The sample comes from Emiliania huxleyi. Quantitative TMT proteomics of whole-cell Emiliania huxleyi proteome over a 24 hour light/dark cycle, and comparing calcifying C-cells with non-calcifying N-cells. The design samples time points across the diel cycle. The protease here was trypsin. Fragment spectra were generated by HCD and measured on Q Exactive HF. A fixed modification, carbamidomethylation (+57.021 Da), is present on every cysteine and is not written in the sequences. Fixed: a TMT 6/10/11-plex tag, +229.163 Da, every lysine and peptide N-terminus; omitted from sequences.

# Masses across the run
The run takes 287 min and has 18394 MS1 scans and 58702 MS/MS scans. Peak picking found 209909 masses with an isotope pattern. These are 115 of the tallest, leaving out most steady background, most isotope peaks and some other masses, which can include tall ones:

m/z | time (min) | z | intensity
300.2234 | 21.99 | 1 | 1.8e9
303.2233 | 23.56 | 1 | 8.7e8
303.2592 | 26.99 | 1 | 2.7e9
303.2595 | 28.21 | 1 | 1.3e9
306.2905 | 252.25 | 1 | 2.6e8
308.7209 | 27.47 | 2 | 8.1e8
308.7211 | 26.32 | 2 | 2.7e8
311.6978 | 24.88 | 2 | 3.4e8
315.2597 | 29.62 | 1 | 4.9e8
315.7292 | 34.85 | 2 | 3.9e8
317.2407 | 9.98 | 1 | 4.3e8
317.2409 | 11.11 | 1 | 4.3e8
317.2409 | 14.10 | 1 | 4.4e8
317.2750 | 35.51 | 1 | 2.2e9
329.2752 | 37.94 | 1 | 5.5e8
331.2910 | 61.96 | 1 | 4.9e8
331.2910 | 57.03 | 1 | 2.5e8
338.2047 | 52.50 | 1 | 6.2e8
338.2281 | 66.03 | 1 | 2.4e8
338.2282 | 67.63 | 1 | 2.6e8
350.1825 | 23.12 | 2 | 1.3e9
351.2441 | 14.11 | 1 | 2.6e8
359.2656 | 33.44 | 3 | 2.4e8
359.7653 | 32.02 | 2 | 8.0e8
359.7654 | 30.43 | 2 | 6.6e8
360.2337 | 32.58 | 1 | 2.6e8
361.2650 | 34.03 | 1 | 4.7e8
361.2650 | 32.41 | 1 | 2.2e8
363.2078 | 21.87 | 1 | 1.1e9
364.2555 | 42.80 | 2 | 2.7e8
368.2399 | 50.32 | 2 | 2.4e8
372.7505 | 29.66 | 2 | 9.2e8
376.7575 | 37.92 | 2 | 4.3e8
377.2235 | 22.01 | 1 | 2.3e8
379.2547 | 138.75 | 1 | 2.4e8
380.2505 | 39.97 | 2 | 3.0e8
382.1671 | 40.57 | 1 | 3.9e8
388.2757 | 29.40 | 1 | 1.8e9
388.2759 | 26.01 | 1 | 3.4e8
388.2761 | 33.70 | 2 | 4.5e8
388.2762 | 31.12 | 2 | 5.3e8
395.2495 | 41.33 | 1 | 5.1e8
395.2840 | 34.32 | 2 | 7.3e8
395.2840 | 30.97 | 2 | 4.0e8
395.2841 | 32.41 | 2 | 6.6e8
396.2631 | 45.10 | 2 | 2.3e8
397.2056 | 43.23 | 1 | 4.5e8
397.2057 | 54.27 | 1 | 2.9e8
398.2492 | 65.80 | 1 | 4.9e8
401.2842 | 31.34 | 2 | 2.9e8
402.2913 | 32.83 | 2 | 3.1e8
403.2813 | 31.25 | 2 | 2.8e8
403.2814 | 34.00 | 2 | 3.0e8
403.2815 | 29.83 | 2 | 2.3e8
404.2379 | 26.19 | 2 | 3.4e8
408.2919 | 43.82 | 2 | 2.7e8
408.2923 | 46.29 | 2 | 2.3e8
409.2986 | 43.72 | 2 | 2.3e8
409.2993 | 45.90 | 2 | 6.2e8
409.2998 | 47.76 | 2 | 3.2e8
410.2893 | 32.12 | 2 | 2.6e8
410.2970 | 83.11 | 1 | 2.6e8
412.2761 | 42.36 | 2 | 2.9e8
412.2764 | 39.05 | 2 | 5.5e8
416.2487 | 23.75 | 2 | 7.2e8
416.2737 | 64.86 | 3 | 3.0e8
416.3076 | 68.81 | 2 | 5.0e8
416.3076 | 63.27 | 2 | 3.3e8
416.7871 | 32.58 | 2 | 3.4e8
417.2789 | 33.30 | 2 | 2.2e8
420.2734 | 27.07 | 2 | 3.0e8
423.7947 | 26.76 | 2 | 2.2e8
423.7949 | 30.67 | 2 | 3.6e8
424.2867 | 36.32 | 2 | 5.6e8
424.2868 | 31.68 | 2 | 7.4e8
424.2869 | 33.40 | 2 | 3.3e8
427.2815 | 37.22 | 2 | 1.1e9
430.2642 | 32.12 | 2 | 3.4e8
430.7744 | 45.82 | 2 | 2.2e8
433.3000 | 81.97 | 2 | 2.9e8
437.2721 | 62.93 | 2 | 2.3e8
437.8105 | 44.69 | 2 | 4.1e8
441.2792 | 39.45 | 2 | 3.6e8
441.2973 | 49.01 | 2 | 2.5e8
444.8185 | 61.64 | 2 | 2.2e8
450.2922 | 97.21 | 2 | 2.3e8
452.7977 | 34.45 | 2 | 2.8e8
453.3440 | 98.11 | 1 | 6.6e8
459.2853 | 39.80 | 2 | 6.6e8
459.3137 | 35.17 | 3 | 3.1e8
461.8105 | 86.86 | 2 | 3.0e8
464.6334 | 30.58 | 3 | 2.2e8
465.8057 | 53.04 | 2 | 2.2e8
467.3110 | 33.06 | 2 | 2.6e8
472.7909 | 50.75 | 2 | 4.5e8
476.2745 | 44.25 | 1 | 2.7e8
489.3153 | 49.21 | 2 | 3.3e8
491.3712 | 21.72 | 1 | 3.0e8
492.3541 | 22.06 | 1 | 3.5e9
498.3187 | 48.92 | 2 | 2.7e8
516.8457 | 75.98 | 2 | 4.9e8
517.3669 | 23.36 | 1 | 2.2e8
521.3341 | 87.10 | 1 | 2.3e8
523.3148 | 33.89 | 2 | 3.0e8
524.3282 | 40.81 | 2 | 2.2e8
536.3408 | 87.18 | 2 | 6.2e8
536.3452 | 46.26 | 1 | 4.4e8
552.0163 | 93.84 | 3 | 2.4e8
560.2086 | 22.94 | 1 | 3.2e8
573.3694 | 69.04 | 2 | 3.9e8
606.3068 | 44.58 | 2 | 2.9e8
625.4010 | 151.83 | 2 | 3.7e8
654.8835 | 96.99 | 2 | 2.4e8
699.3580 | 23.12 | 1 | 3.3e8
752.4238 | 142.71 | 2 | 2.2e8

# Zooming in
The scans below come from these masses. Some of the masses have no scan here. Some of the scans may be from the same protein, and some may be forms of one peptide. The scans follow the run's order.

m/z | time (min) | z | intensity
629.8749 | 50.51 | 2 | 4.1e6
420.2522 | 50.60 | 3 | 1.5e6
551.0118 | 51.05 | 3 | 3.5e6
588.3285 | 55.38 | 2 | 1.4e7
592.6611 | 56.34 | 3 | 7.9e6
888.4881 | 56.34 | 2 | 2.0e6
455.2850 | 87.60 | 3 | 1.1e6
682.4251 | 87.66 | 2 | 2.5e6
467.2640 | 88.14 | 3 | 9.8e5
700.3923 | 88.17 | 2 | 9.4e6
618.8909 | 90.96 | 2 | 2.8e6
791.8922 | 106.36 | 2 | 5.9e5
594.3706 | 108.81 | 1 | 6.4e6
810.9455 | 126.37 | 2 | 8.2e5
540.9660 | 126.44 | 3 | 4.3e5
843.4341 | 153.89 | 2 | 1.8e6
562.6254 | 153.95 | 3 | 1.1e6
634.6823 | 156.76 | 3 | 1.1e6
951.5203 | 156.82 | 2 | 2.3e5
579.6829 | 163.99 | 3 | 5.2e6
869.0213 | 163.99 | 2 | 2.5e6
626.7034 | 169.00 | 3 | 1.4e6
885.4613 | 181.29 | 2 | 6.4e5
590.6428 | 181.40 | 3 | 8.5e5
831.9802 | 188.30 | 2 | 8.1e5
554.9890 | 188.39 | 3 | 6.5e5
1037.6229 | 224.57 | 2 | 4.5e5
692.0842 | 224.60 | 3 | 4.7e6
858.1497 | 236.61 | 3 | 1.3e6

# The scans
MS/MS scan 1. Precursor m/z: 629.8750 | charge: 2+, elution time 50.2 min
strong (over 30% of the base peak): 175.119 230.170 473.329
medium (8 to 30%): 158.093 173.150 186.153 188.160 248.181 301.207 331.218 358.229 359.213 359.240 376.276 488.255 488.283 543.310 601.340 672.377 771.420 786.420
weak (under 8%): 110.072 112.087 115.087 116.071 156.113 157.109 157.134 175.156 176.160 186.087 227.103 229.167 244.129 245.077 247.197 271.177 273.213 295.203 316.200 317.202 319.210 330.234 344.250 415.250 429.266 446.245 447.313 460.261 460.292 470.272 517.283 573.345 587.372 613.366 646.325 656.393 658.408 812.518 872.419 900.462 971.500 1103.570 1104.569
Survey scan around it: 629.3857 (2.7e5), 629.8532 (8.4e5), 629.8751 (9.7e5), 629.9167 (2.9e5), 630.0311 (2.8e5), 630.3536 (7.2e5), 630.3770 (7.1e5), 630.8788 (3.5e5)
Peptide call: EELANPK
Estimated probability: 99%
Source protein: Adaptor protein 2 beta subunit 1 (AP2B1, R1DKK4)
Fragment matches: 230.170 cleaved tag, 331.218 a(1), 359.213 b(1), 376.276 y(1), 460.261 a(2), 473.329 y(2), 488.255 b(2), 573.345 a(3), 587.372 y(3), 601.340 b(3), 658.408 y(4), 672.377 b(4), 786.420 b(5)

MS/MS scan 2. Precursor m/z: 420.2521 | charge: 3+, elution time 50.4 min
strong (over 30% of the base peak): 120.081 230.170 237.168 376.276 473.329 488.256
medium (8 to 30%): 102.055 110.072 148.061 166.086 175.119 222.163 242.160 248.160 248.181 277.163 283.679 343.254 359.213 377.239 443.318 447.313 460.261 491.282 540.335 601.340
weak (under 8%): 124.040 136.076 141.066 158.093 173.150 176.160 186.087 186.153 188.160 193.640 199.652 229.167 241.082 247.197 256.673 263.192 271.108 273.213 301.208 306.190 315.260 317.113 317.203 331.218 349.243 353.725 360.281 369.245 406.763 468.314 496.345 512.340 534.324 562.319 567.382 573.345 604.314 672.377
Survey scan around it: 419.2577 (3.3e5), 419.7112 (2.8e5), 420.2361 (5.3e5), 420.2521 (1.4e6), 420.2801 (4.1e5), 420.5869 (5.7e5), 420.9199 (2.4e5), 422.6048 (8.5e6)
Same neutral mass as scan 1, in a different charge state and at about the same time. Recurring here: that scan's b(1), b(2), b(3), b(4), y(1) and y(2).
Peptide call: EELANPK
Estimated probability: 98%
Source protein: Adaptor protein 2 beta subunit 1 (AP2B1, R1DKK4)
Fragment matches: 102.055 imm(E), 230.170 cleaved tag, 237.168 y(2)++, 331.218 a(1), 359.213 b(1), 376.276 y(1), 460.261 a(2), 473.329 y(2), 488.256 b(2), 573.345 a(3), 601.340 b(3), 672.377 b(4)

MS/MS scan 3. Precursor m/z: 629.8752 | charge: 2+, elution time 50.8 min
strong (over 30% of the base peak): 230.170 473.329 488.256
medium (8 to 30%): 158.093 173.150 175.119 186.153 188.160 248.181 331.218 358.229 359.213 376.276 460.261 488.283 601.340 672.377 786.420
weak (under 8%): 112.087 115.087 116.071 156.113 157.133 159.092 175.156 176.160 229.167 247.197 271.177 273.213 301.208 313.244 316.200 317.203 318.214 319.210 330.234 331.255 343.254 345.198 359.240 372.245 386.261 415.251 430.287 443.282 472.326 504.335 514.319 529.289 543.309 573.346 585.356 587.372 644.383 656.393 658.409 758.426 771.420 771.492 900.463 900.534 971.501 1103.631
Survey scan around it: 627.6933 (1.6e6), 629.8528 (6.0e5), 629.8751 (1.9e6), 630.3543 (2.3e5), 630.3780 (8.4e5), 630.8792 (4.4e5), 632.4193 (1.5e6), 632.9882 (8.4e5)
The same precursor as scan 1. Recurring here: scan 1's b(2), b(3), b(4), b(5), y(1), y(2), y(3) and y(4).
Peptide call: EELANPK
Estimated probability: 99%
Source protein: Adaptor protein 2 beta subunit 1 (AP2B1, R1DKK4)
Fragment matches: 230.170 cleaved tag, 331.218 a(1), 359.213 b(1), 376.276 y(1), 460.261 a(2), 473.329 y(2), 488.256 b(2), 573.346 a(3), 587.372 y(3), 601.340 b(3), 644.383 a(4), 658.409 y(4), 672.377 b(4), 758.426 a(5), 771.492 y(5), 786.420 b(5), 900.534 y(6)

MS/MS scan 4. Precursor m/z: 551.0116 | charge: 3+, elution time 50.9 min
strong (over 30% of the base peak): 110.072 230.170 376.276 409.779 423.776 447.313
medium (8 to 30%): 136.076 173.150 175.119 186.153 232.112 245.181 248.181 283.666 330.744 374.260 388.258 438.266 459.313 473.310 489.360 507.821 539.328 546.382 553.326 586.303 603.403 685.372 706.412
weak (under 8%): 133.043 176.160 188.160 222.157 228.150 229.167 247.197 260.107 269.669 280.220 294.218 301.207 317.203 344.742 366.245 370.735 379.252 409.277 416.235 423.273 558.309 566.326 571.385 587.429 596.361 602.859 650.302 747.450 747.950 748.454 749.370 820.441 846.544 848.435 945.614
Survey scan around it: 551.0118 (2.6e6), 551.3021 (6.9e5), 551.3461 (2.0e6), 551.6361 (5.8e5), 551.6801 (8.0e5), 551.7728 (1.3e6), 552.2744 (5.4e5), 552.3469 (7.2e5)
Peptide call: KTSAVCVAK
Estimated probability: 99%
Source protein: Adaptor protein 2 beta subunit 1 (AP2B1, R1DKK4)
Fragment matches: 133.043 imm(C(cam)), 230.170 cleaved tag, 294.218 b(1)++, 344.742 b(2)++, 376.276 y(1), 379.252 b(3)-H2O++, 388.258 b(3)++, 423.776 b(4)++, 447.313 y(2), 473.310 b(5)++, 546.382 y(3), 553.326 b(6)++, 587.429 b(1), 602.859 b(7)++, 706.412 y(4), 846.544 b(4), 945.614 b(5)

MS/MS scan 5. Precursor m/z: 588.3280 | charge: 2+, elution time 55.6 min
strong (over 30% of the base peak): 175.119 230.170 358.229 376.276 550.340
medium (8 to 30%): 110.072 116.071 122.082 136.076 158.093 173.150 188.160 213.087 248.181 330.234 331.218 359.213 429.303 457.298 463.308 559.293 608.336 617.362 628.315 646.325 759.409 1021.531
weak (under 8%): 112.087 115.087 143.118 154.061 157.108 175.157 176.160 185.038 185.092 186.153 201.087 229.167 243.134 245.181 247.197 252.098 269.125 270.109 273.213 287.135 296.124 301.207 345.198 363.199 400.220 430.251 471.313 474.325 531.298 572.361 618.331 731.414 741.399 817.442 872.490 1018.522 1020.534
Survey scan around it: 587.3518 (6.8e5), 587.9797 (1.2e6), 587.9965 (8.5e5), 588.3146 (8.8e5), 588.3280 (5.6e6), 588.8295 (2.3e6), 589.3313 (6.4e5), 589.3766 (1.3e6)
Peptide call: EAESIIER
Estimated probability: 99%
Source protein: Adaptor protein 2 beta subunit 1 (AP2B1, R1DKK4)
Fragment matches: 112.087 imm(R-NH3), 157.108 y(1)-H2O, 158.093 y(1)-NH3, 175.119 y(1), 230.170 cleaved tag, 287.135 y(2)-NH3, 331.218 a(1), 359.213 b(1), 400.220 y(3)-NH3, 430.251 b(2), 531.298 a(3), 559.293 b(3), 617.362 y(5), 618.331 a(4), 628.315 b(4)-H2O, 646.325 b(4), 731.414 a(5), 741.399 b(5)-H2O, 759.409 b(5), 817.442 y(7), 872.490 b(6)

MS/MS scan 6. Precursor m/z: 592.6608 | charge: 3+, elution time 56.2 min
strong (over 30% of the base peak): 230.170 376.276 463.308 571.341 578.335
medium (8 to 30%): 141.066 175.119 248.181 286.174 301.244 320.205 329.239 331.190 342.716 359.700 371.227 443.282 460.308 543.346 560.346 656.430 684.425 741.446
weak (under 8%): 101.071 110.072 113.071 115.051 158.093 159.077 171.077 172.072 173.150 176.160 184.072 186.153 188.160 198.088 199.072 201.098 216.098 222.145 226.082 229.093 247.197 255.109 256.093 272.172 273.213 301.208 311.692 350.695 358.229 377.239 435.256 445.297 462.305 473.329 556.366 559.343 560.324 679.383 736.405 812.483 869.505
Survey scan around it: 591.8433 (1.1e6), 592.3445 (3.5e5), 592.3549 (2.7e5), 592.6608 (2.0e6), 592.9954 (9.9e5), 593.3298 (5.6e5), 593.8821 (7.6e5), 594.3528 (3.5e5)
Peptide call: VNQLGAGGGGGTDSK
Estimated probability: 99%
Source protein: Adaptor protein 2 beta subunit 1 (AP2B1, R1DKK4)
Fragment matches: 101.071 imm(Q), 115.051 int. GG, 141.066 int. GT-H2O, 159.077 int. GT, 172.072 int. GGG, 198.088 int. GGT-H2O, 216.098 int. GGT, 229.093 int. GGGG, 230.170 cleaved tag, 301.244 a(1), 329.239 b(1), 331.190 y(4)-H2O++, 359.700 y(5)-H2O++, 376.276 y(1), 443.282 b(2), 445.297 y(2)-H2O, 463.308 y(2), 543.346 a(3), 560.324 y(3)-H2O, 571.341 b(3), 578.335 y(3), 656.430 a(4), 679.383 y(4), 684.425 b(4), 736.405 y(5), 741.446 b(5), 812.483 b(6), 869.505 b(7)

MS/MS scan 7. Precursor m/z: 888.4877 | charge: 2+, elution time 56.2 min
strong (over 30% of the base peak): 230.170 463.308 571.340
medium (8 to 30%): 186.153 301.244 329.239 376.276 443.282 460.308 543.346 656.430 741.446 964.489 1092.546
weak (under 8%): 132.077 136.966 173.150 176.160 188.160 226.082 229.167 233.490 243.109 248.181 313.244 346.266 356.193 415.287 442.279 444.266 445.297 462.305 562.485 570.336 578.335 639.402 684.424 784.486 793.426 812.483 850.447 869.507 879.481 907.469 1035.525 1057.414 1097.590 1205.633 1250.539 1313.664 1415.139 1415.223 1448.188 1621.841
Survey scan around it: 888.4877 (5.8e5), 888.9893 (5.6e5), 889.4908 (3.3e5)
The same neutral mass as scan 6, in a different charge state and at about the same time. The peaks in common include that scan's b(3), b(4), b(5), b(6), b(7), y(1), y(2) and y(3).
Peptide call: VNQLGAGGGGGTDSK
Estimated probability: 99%
Source protein: Adaptor protein 2 beta subunit 1 (AP2B1, R1DKK4)
Fragment matches: 230.170 cleaved tag, 243.109 int. NQ, 301.244 a(1), 329.239 b(1), 356.193 int. NQL, 376.276 y(1), 415.287 a(2), 443.282 b(2), 445.297 y(2)-H2O, 463.308 y(2), 543.346 a(3), 571.340 b(3), 578.335 y(3), 656.430 a(4), 684.424 b(4), 741.446 b(5), 784.486 a(6), 793.426 y(6), 812.483 b(6), 850.447 y(7), 869.507 b(7), 879.481 p-H2O++, 907.469 y(8), 964.489 y(9), 1035.525 y(10), 1092.546 y(11), 1097.590 b(11), 1205.633 y(12), 1313.664 b(13)

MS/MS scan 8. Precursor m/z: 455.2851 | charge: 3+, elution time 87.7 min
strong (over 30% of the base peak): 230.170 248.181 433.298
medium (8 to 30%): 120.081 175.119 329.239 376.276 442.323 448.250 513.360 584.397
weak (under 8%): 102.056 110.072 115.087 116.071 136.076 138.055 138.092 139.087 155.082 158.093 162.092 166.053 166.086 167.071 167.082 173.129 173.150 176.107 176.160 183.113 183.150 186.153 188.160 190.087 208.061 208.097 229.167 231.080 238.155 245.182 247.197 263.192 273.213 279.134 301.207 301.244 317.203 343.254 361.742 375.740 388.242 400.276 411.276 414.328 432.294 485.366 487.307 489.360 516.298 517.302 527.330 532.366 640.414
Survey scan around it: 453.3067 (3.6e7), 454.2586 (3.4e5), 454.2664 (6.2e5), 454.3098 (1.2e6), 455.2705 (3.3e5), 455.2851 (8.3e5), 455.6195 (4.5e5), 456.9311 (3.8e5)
Peptide call: VIAAM[+15.9949]TVGK
Estimated probability: 99%
Source protein: Adaptor protein 2 beta subunit 1 (AP2B1, R1DKK4)
Fragment matches: 230.170 cleaved tag, 301.244 a(1), 329.239 b(1), 376.276 y(1), 414.328 a(2), 433.298 y(2), 442.323 b(2), 485.366 a(3), 513.360 b(3), 532.366 y(3), 584.397 b(4)

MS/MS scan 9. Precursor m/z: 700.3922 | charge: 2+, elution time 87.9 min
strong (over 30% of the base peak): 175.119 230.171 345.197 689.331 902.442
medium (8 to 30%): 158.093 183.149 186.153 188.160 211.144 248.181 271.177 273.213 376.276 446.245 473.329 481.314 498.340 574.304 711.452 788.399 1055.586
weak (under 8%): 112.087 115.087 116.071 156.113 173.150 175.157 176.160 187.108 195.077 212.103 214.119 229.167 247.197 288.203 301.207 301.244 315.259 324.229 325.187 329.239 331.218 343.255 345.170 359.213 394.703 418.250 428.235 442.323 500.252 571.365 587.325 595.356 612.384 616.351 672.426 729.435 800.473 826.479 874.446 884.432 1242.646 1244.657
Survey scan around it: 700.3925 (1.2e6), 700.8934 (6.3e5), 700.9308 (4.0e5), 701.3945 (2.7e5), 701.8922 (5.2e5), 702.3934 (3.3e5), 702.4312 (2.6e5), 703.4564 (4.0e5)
Peptide call: DTQDVNPLIR
Estimated probability: 99%
Source protein: Adaptor protein 2 beta subunit 1 (AP2B1, R1DKK4)
Fragment matches: 112.087 imm(R-NH3), 158.093 y(1)-NH3, 175.119 y(1), 183.149 int. PL-CO, 211.144 int. PL, 212.103 int. NP, 214.119 int. VN, 230.171 cleaved tag, 271.177 y(2)-NH3, 288.203 y(2), 324.229 int. PLI, 325.187 int. NPL, 345.197 b(1), 418.250 a(2), 428.235 b(2)-H2O, 446.245 b(2), 481.314 y(4)-NH3, 498.340 y(4), 574.304 b(3), 595.356 y(5)-NH3, 612.384 y(5), 689.331 b(4), 711.452 y(6), 788.399 b(5), 826.479 y(7), 874.446 a(6), 884.432 b(6)-H2O, 902.442 b(6), 1055.586 y(9)

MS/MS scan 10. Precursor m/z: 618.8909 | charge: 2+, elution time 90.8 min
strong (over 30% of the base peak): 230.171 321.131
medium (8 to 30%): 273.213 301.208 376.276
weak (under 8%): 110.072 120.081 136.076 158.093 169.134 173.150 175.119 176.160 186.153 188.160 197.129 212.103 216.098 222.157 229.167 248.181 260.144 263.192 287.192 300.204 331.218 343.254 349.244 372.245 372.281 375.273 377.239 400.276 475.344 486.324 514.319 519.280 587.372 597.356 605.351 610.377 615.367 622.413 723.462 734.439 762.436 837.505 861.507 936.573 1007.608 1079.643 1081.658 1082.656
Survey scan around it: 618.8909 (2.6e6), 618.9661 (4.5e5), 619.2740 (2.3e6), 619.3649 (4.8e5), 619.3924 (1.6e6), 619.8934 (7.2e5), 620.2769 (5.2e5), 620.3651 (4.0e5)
Peptide call: AVNTFVK
Estimated probability: 99%
Source protein: Adaptor protein 2 beta subunit 1 (AP2B1, R1DKK4)
Fragment matches: 120.081 imm(F), 230.171 cleaved tag, 273.213 a(1), 301.208 b(1), 372.281 a(2), 376.276 y(1), 400.276 b(2), 475.344 y(2), 486.324 a(3), 514.319 b(3), 587.372 a(4), 597.356 b(4)-H2O, 610.377 p-NH3++, 615.367 b(4), 622.413 y(3), 723.462 y(4), 734.439 a(5), 762.436 b(5), 837.505 y(5), 861.507 b(6), 936.573 y(6)

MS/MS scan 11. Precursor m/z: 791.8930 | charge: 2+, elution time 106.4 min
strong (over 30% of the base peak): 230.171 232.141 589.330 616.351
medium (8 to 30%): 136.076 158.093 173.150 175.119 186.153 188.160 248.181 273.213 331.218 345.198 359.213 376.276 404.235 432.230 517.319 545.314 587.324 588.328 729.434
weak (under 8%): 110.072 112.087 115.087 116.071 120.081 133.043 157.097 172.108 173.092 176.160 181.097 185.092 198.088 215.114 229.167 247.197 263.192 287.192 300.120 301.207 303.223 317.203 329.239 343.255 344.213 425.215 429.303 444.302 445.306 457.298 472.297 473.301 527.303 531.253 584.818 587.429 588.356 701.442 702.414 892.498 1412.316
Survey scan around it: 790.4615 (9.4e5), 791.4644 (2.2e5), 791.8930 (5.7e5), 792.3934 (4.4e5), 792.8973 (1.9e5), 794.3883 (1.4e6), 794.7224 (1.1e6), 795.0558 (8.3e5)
Peptide call: DSLALYCPSDGR
Estimated probability: 99%
Source protein: Adaptor protein 2 beta subunit 1 (AP2B1, R1DKK4)
Fragment matches: 112.087 imm(R-NH3), 133.043 imm(C(cam)), 136.076 imm(Y), 158.093 y(1)-NH3, 175.119 y(1), 215.114 y(2)-NH3, 230.171 cleaved tag, 232.141 y(2), 300.120 int. PSD, 317.203 a(1), 345.198 b(1), 404.235 a(2), 432.230 b(2), 517.319 a(3), 527.303 b(3)-H2O, 531.253 y(5), 545.314 b(3), 588.356 a(4), 616.351 b(4), 701.442 a(5), 729.434 b(5), 892.498 b(6)

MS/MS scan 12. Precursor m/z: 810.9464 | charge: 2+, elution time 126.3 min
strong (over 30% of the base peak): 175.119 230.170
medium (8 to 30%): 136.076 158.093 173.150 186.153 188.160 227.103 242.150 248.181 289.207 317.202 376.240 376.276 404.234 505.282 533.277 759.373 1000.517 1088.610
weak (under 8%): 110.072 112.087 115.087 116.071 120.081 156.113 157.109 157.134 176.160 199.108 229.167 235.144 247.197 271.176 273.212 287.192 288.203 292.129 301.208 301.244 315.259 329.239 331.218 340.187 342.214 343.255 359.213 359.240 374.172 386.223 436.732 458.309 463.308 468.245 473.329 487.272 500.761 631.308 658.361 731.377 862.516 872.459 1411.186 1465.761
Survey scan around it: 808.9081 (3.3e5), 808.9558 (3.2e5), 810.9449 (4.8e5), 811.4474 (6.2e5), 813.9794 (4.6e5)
Peptide call: SSEPEIQYVALR
Estimated probability: 99%
Source protein: Adaptor protein 2 beta subunit 1 (AP2B1, R1DKK4)
Fragment matches: 112.087 imm(R-NH3), 136.076 imm(Y), 157.109 y(1)-H2O, 158.093 y(1)-NH3, 175.119 y(1), 199.108 int. EP-CO, 227.103 int. EP, 230.170 cleaved tag, 242.150 int. IQ, 271.176 y(2)-NH3, 288.203 y(2), 289.207 a(1), 292.129 int. QY, 317.202 b(1), 340.187 int. PEI, 342.214 y(3)-NH3, 359.240 y(3), 376.240 a(2), 386.223 b(2)-H2O, 404.234 b(2), 458.309 y(4), 468.245 int. PEIQ, 505.282 a(3), 533.277 b(3), 631.308 int. PEIQY, 731.377 a(5), 759.373 b(5), 862.516 y(7), 872.459 b(6), 1000.517 b(7), 1088.610 y(9)

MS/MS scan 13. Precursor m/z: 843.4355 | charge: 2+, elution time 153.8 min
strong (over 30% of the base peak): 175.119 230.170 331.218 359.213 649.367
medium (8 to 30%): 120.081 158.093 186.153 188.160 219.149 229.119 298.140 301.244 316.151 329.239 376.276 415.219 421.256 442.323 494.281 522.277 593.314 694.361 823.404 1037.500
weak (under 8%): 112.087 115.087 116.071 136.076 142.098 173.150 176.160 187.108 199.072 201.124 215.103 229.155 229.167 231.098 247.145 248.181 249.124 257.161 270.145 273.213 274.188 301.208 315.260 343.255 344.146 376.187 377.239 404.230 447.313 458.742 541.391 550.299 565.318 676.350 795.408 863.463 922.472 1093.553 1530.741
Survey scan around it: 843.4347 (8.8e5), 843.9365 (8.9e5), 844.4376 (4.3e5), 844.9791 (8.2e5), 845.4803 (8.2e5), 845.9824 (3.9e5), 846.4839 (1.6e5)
Peptide call: EYATEVDVEFVR
Estimated probability: 99%
Source protein: Adaptor protein 2 beta subunit 1 (AP2B1, R1DKK4)
Fragment matches: 112.087 imm(R-NH3), 120.081 imm(F), 136.076 imm(Y), 158.093 y(1)-NH3, 175.119 y(1), 187.108 int. VD-CO, 201.124 int. EV-CO, 215.103 int. VD, 219.149 int. FV-CO, 229.119 int. EV, 230.170 cleaved tag, 231.098 int. TE, 247.145 int. FV, 257.161 y(2)-NH3, 274.188 y(2), 331.218 a(1), 344.146 int. EVD, 359.213 b(1), 376.187 int. VEF, 404.230 y(3)-NH3, 421.256 y(3), 494.281 a(2), 522.277 b(2), 550.299 y(4), 565.318 a(3), 593.314 b(3), 649.367 y(5), 676.350 b(4)-H2O, 694.361 b(4), 795.408 a(5), 823.404 b(5), 863.463 y(7), 922.472 b(6), 1037.500 b(7), 1093.553 y(9)

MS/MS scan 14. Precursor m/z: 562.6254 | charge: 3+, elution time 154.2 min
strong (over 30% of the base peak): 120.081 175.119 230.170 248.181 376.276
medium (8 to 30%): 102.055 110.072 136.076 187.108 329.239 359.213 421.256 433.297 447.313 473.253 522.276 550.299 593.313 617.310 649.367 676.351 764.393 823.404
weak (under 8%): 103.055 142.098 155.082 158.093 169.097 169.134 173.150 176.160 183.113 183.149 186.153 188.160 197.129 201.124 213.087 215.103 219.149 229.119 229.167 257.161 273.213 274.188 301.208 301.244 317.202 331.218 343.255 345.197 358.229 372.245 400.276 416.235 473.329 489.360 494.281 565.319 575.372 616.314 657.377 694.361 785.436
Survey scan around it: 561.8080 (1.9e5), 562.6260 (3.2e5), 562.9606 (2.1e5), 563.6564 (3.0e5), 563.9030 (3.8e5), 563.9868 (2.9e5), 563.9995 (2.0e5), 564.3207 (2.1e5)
Same neutral mass as scan 13, at another charge and at about the same time. Shared peaks include scan 13's b(3), b(4), b(5), y(1), y(2), y(3), y(4) and y(5).
Peptide call: EYATEVDVEFVR
Estimated probability: 99%
Source protein: Adaptor protein 2 beta subunit 1 (AP2B1, R1DKK4)
Fragment matches: 102.055 imm(E), 120.081 imm(F), 136.076 imm(Y), 158.093 y(1)-NH3, 175.119 y(1), 230.170 cleaved tag, 257.161 y(2)-NH3, 274.188 y(2), 331.218 a(1), 359.213 b(1), 421.256 y(3), 494.281 a(2), 522.276 b(2), 550.299 y(4), 565.319 a(3), 593.313 b(3), 649.367 y(5), 676.351 b(4)-H2O, 694.361 b(4), 764.393 y(6), 823.404 b(5)

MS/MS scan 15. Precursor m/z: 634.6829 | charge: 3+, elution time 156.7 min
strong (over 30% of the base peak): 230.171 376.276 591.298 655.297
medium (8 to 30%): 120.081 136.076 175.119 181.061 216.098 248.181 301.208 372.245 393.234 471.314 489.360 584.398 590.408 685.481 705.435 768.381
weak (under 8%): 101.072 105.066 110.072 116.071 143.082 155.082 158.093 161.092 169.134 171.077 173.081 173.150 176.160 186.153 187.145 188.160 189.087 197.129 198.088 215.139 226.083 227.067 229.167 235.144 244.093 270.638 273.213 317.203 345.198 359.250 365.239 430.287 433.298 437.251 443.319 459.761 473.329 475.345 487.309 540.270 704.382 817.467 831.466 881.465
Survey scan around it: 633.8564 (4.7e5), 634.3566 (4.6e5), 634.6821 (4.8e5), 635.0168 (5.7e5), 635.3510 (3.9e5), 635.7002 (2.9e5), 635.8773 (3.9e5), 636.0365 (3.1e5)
Peptide call: YM[+15.9949]DLITSQDTLK
Estimated probability: 99%
Source protein: Adaptor protein 2 beta subunit 1 (AP2B1, R1DKK4)
Fragment matches: 101.072 imm(Q), 136.076 imm(Y), 230.171 cleaved tag, 359.250 y(1)-NH3, 365.239 a(1), 376.276 y(1), 393.234 b(1), 489.360 y(2), 540.270 b(2), 590.408 y(3), 591.298 b(3)-CH4SO, 655.297 b(3), 704.382 b(4)-CH4SO, 705.435 y(4), 768.381 b(4), 817.467 b(5)-CH4SO, 881.465 b(5)

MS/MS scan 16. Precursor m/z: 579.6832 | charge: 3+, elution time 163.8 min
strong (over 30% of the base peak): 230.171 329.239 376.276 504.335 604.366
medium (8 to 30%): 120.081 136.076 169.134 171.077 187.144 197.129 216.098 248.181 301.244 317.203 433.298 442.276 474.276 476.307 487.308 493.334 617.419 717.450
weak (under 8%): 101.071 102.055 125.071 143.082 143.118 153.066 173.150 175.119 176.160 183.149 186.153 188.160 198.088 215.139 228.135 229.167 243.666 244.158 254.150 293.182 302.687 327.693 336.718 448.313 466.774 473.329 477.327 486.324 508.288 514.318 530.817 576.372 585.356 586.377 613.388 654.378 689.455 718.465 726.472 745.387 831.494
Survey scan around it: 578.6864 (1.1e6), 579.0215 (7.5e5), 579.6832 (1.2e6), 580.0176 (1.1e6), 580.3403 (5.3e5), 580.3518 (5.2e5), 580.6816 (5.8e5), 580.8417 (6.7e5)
Peptide call: VFQINTSTLQK
Estimated probability: 99%
Source protein: Adaptor protein 2 beta subunit 1 (AP2B1, R1DKK4)
Fragment matches: 101.071 imm(Q), 120.081 imm(F), 187.144 int. TL-CO, 197.129 int. TL-H2O, 198.088 int. NT-H2O, 215.139 int. TL, 216.098 int. NT, 228.135 int. IN, 230.171 cleaved tag, 244.158 y(2)-NH3++, 301.244 a(1), 329.239 b(1), 376.276 y(1), 448.313 a(2), 476.307 b(2), 486.324 y(2)-H2O, 487.308 y(2)-NH3, 504.335 y(2), 576.372 a(3), 604.366 b(3), 617.419 y(3), 689.455 a(4), 717.450 b(4), 718.465 y(4), 831.494 b(5)

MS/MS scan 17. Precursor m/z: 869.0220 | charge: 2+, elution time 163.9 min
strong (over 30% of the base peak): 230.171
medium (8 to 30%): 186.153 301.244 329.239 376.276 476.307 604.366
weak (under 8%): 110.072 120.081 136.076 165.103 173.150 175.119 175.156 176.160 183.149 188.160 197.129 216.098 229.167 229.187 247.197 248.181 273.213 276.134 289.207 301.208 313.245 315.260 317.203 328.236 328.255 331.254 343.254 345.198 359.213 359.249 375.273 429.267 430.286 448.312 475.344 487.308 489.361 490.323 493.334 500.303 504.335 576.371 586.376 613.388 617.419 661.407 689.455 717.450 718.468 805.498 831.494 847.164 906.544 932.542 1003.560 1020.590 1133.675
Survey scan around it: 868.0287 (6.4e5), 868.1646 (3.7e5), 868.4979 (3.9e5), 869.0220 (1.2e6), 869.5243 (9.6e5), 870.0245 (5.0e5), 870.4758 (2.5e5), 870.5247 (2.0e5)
Same neutral mass as scan 16, in a different charge state and at about the same time. Shared peaks include scan 16's b(2), b(3), b(4), b(5), y(1), y(2), y(3) and y(4).
Peptide call: VFQINTSTLQK
Estimated probability: 99%
Source protein: Adaptor protein 2 beta subunit 1 (AP2B1, R1DKK4)
Fragment matches: 120.081 imm(F), 216.098 int. NT, 230.171 cleaved tag, 276.134 int. FQ, 301.244 a(1), 329.239 b(1), 359.249 y(1)-NH3, 376.276 y(1), 448.312 a(2), 476.307 b(2), 487.308 y(2)-NH3, 504.335 y(2), 576.371 a(3), 604.366 b(3), 617.419 y(3), 689.455 a(4), 717.450 b(4), 718.468 y(4), 805.498 y(5), 831.494 b(5), 906.544 y(6), 932.542 b(6), 1003.560 y(7)-NH3, 1020.590 y(7), 1133.675 y(8)

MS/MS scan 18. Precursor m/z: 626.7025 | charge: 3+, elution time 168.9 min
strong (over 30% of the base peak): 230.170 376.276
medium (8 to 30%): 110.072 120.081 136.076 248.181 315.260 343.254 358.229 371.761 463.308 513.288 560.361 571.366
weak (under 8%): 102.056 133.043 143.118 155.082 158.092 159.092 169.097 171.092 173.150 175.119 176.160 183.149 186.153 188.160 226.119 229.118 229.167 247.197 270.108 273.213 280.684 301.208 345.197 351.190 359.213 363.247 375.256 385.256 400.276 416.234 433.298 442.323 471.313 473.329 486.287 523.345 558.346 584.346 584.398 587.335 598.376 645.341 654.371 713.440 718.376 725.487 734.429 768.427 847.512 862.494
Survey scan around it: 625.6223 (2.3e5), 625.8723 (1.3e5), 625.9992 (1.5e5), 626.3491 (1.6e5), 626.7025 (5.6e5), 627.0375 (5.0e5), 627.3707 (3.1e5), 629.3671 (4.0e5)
Peptide call: IVEYLCEPLRK
Estimated probability: 99%
Source protein: Adaptor protein 2 beta subunit 1 (AP2B1, R1DKK4)
Fragment matches: 102.056 imm(E), 133.043 imm(C(cam)), 136.076 imm(Y), 230.170 cleaved tag, 315.260 a(1), 343.254 b(1), 363.247 y(4)-NH3++, 371.761 y(4)++, 376.276 y(1), 442.323 b(2), 571.366 b(3), 654.371 y(8)++, 725.487 y(4)-NH3, 734.429 b(4), 768.427 y(10)++, 847.512 b(5)

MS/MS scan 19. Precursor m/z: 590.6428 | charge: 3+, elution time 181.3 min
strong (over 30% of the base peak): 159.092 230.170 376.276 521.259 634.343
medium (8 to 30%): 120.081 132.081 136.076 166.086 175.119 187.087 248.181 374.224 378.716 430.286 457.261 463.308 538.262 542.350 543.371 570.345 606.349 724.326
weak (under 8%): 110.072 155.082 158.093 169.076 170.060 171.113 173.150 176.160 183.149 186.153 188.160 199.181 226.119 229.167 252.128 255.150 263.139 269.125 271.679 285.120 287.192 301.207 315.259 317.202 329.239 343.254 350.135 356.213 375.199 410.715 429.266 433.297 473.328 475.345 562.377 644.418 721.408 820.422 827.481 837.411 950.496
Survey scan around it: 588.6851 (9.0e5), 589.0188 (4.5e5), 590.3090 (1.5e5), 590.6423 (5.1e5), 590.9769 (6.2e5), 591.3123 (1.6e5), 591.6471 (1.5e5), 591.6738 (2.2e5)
Peptide call: GSM[+15.9949]IWIIGEYAER
Estimated probability: 99%
Source protein: Adaptor protein 2 beta subunit 1 (AP2B1, R1DKK4)
Fragment matches: 136.076 imm(Y), 158.093 y(1)-NH3, 159.092 imm(W), 175.119 y(1), 230.170 cleaved tag, 287.192 b(1), 350.135 int. GEY, 356.213 b(2)-H2O, 374.224 b(2), 375.199 y(3), 457.261 b(3)-CH4SO, 521.259 b(3), 538.262 y(4), 570.345 b(4)-CH4SO, 606.349 a(4), 634.343 b(4), 724.326 y(6), 820.422 b(5), 837.411 y(7), 950.496 y(8)

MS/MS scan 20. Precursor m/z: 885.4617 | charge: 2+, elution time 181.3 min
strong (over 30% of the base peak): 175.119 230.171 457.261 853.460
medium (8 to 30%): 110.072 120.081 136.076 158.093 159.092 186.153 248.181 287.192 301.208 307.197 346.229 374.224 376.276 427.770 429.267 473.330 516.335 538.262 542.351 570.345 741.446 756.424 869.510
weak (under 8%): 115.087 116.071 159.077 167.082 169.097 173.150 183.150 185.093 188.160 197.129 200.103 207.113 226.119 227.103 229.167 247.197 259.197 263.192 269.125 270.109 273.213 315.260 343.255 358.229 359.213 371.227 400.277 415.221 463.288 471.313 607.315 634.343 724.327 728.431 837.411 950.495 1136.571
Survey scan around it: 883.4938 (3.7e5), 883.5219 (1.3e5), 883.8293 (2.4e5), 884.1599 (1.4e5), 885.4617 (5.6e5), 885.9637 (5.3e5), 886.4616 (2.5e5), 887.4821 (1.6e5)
Same neutral mass as scan 19, at another charge and at about the same time. Recurring here: scan 19's b(1), b(2), b(4), y(1), y(4), y(6), y(7) and y(8).
Peptide call: GSM[+15.9949]IWIIGEYAER
Estimated probability: 99%
Source protein: Adaptor protein 2 beta subunit 1 (AP2B1, R1DKK4)
Fragment matches: 136.076 imm(Y), 158.093 y(1)-NH3, 159.092 imm(W), 175.119 y(1), 230.171 cleaved tag, 259.197 a(1), 287.192 b(1), 346.229 a(2), 374.224 b(2), 457.261 b(3)-CH4SO, 538.262 y(4), 570.345 b(4)-CH4SO, 634.343 b(4), 724.327 y(6), 756.424 b(5)-CH4SO, 837.411 y(7), 853.460 p-CH4SO++, 869.510 b(6)-CH4SO, 950.495 y(8), 1136.571 y(9)

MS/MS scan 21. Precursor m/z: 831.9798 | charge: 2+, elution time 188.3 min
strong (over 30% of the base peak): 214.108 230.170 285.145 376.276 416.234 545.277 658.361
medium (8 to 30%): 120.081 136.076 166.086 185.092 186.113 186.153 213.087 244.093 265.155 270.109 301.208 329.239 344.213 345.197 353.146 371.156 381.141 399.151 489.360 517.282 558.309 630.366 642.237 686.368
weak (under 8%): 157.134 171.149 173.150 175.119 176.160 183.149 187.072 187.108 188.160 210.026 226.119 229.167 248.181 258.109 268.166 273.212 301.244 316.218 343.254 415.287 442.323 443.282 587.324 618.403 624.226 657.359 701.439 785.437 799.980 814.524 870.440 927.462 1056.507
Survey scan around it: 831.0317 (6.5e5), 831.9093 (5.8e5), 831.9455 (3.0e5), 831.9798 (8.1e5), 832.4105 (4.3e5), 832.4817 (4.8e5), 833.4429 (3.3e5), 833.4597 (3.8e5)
Peptide call: NVDQVLM[+15.9949]ELK
Estimated probability: 99%
Source protein: Adaptor protein 2 beta subunit 1 (AP2B1, R1DKK4)
Fragment matches: 230.170 cleaved tag, 316.218 a(1), 344.213 b(1), 376.276 y(1), 415.287 a(2), 443.282 b(2), 489.360 y(2), 558.309 b(3), 618.403 y(3), 686.368 b(4), 701.439 y(4)-CH4SO, 785.437 b(5), 799.980 p-CH4SO++, 814.524 y(5)-CH4SO

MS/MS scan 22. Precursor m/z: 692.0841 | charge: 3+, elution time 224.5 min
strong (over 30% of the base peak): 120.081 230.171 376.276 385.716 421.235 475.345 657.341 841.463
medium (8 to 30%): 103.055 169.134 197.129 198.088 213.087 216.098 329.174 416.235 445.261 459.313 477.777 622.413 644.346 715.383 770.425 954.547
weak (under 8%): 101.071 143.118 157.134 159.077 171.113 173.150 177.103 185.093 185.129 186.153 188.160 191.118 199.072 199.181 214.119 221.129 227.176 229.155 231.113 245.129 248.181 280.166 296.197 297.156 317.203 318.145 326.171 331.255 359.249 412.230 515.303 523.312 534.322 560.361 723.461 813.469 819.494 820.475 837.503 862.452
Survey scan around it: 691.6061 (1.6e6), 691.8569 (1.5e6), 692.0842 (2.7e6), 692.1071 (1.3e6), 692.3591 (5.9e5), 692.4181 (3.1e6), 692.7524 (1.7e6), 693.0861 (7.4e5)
Compared with scan 10, this peptide measures about 837.46 Da heavier. Recurring here: scan 10's y(1), y(2), y(3), y(4) and y(5).
Peptide call: SQPDLAILAVNTFVK
Estimated probability: 99%
Source protein: Adaptor protein 2 beta subunit 1 (AP2B1, R1DKK4)
Fragment matches: 101.071 imm(Q), 120.081 imm(F), 143.118 int. AV-CO, 157.134 int. LA-CO, 171.113 int. AV, 185.093 int. PD-CO, 185.129 int. LA, 198.088 int. NT-H2O, 199.181 int. IL-CO, 213.087 int. PD, 214.119 int. VN, 216.098 int. NT, 227.176 int. IL, 230.171 cleaved tag, 317.203 b(1), 326.171 int. PDL, 359.249 y(1)-NH3, 376.276 y(1), 445.261 b(2), 475.345 y(2), 622.413 y(3), 657.341 b(4), 723.461 y(4), 770.425 b(5), 813.469 a(6), 819.494 y(5)-H2O, 820.475 y(5)-NH3, 837.503 y(5), 841.463 b(6), 954.547 b(7)

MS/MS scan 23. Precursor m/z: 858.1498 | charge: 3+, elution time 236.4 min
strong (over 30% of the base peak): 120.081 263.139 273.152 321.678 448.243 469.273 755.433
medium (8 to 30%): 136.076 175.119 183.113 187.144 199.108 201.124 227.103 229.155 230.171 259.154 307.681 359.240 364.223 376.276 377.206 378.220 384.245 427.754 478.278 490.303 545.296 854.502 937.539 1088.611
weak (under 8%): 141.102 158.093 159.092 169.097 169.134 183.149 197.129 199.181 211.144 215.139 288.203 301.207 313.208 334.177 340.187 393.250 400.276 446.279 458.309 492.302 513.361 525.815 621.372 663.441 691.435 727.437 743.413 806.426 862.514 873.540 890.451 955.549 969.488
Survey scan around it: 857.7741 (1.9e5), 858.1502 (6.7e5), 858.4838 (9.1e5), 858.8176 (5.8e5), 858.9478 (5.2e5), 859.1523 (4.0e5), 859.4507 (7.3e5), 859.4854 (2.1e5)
Relative to scan 12, the neutral mass is about 951.55 Da heavier. Recurring here: that scan's y(1), y(2), y(3), y(4), y(7) and y(9).
Peptide call: M[+15.9949]APPLVTLLSSEPEIQYVALR
Estimated probability: 99%
Source protein: Adaptor protein 2 beta subunit 1 (AP2B1, R1DKK4)
Fragment matches: 136.076 imm(Y), 158.093 y(1)-NH3, 175.119 y(1), 230.171 cleaved tag, 288.203 y(2), 334.177 int. YVA, 340.187 int. PEI, 359.240 y(3), 377.206 b(1), 384.245 b(2)-CH4SO, 448.243 b(2), 458.309 y(4), 545.296 b(3), 621.372 y(5), 691.435 b(5)-CH4SO, 727.437 a(5), 755.433 b(5), 854.502 b(6), 862.514 y(7), 937.539 b(7)-H2O, 955.549 b(7), 1088.611 y(9)

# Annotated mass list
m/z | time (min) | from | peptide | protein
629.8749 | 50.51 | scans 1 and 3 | EELANPK | AP2B1
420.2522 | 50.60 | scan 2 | EELANPK | AP2B1
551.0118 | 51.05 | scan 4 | KTSAVCVAK | AP2B1
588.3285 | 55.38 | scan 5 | EAESIIER | AP2B1
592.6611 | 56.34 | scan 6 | VNQLGAGGGGGTDSK | AP2B1
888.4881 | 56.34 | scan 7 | VNQLGAGGGGGTDSK | AP2B1
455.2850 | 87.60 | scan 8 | VIAAM[+15.9949]TVGK | AP2B1
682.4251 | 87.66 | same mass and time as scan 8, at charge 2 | VIAAM[+15.9949]TVGK | AP2B1
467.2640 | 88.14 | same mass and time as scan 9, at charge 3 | DTQDVNPLIR | AP2B1
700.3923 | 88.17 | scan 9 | DTQDVNPLIR | AP2B1
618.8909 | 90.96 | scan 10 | AVNTFVK | AP2B1
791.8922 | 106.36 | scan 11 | DSLALYCPSDGR | AP2B1
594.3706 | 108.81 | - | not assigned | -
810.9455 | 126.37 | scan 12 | SSEPEIQYVALR | AP2B1
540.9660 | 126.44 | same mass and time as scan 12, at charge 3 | SSEPEIQYVALR | AP2B1
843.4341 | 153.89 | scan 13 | EYATEVDVEFVR | AP2B1
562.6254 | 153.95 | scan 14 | EYATEVDVEFVR | AP2B1
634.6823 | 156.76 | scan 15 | YM[+15.9949]DLITSQDTLK | AP2B1
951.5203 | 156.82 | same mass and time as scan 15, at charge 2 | YM[+15.9949]DLITSQDTLK | AP2B1
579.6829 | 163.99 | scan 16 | VFQINTSTLQK | AP2B1
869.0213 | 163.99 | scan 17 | VFQINTSTLQK | AP2B1
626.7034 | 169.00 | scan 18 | IVEYLCEPLRK | AP2B1
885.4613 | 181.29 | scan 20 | GSM[+15.9949]IWIIGEYAER | AP2B1
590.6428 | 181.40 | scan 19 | GSM[+15.9949]IWIIGEYAER | AP2B1
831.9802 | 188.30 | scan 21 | NVDQVLM[+15.9949]ELK | AP2B1
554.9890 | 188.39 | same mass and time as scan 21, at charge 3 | NVDQVLM[+15.9949]ELK | AP2B1
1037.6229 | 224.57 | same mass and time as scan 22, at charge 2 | SQPDLAILAVNTFVK | AP2B1
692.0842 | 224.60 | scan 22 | SQPDLAILAVNTFVK | AP2B1
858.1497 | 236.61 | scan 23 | M[+15.9949]APPLVTLLSSEPEIQYVALR | AP2B1

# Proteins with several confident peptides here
- Scans 1, 2, 3, 4, 5, 6, 7, 8, 9, 10, 11, 12, 13, 14, 15, 16, 17, 18, 19, 20, 21, 22 and 23: 17 peptides of Adaptor protein 2 beta subunit 1 (AP2B1, R1DKK4). These scans cover residues 11-25, 40-46, 57-65, 99-123, 138-148, 159-167, 217-227, 245-264, 287-298, 304-324, 370-391 and 466-478 of its 933 residues.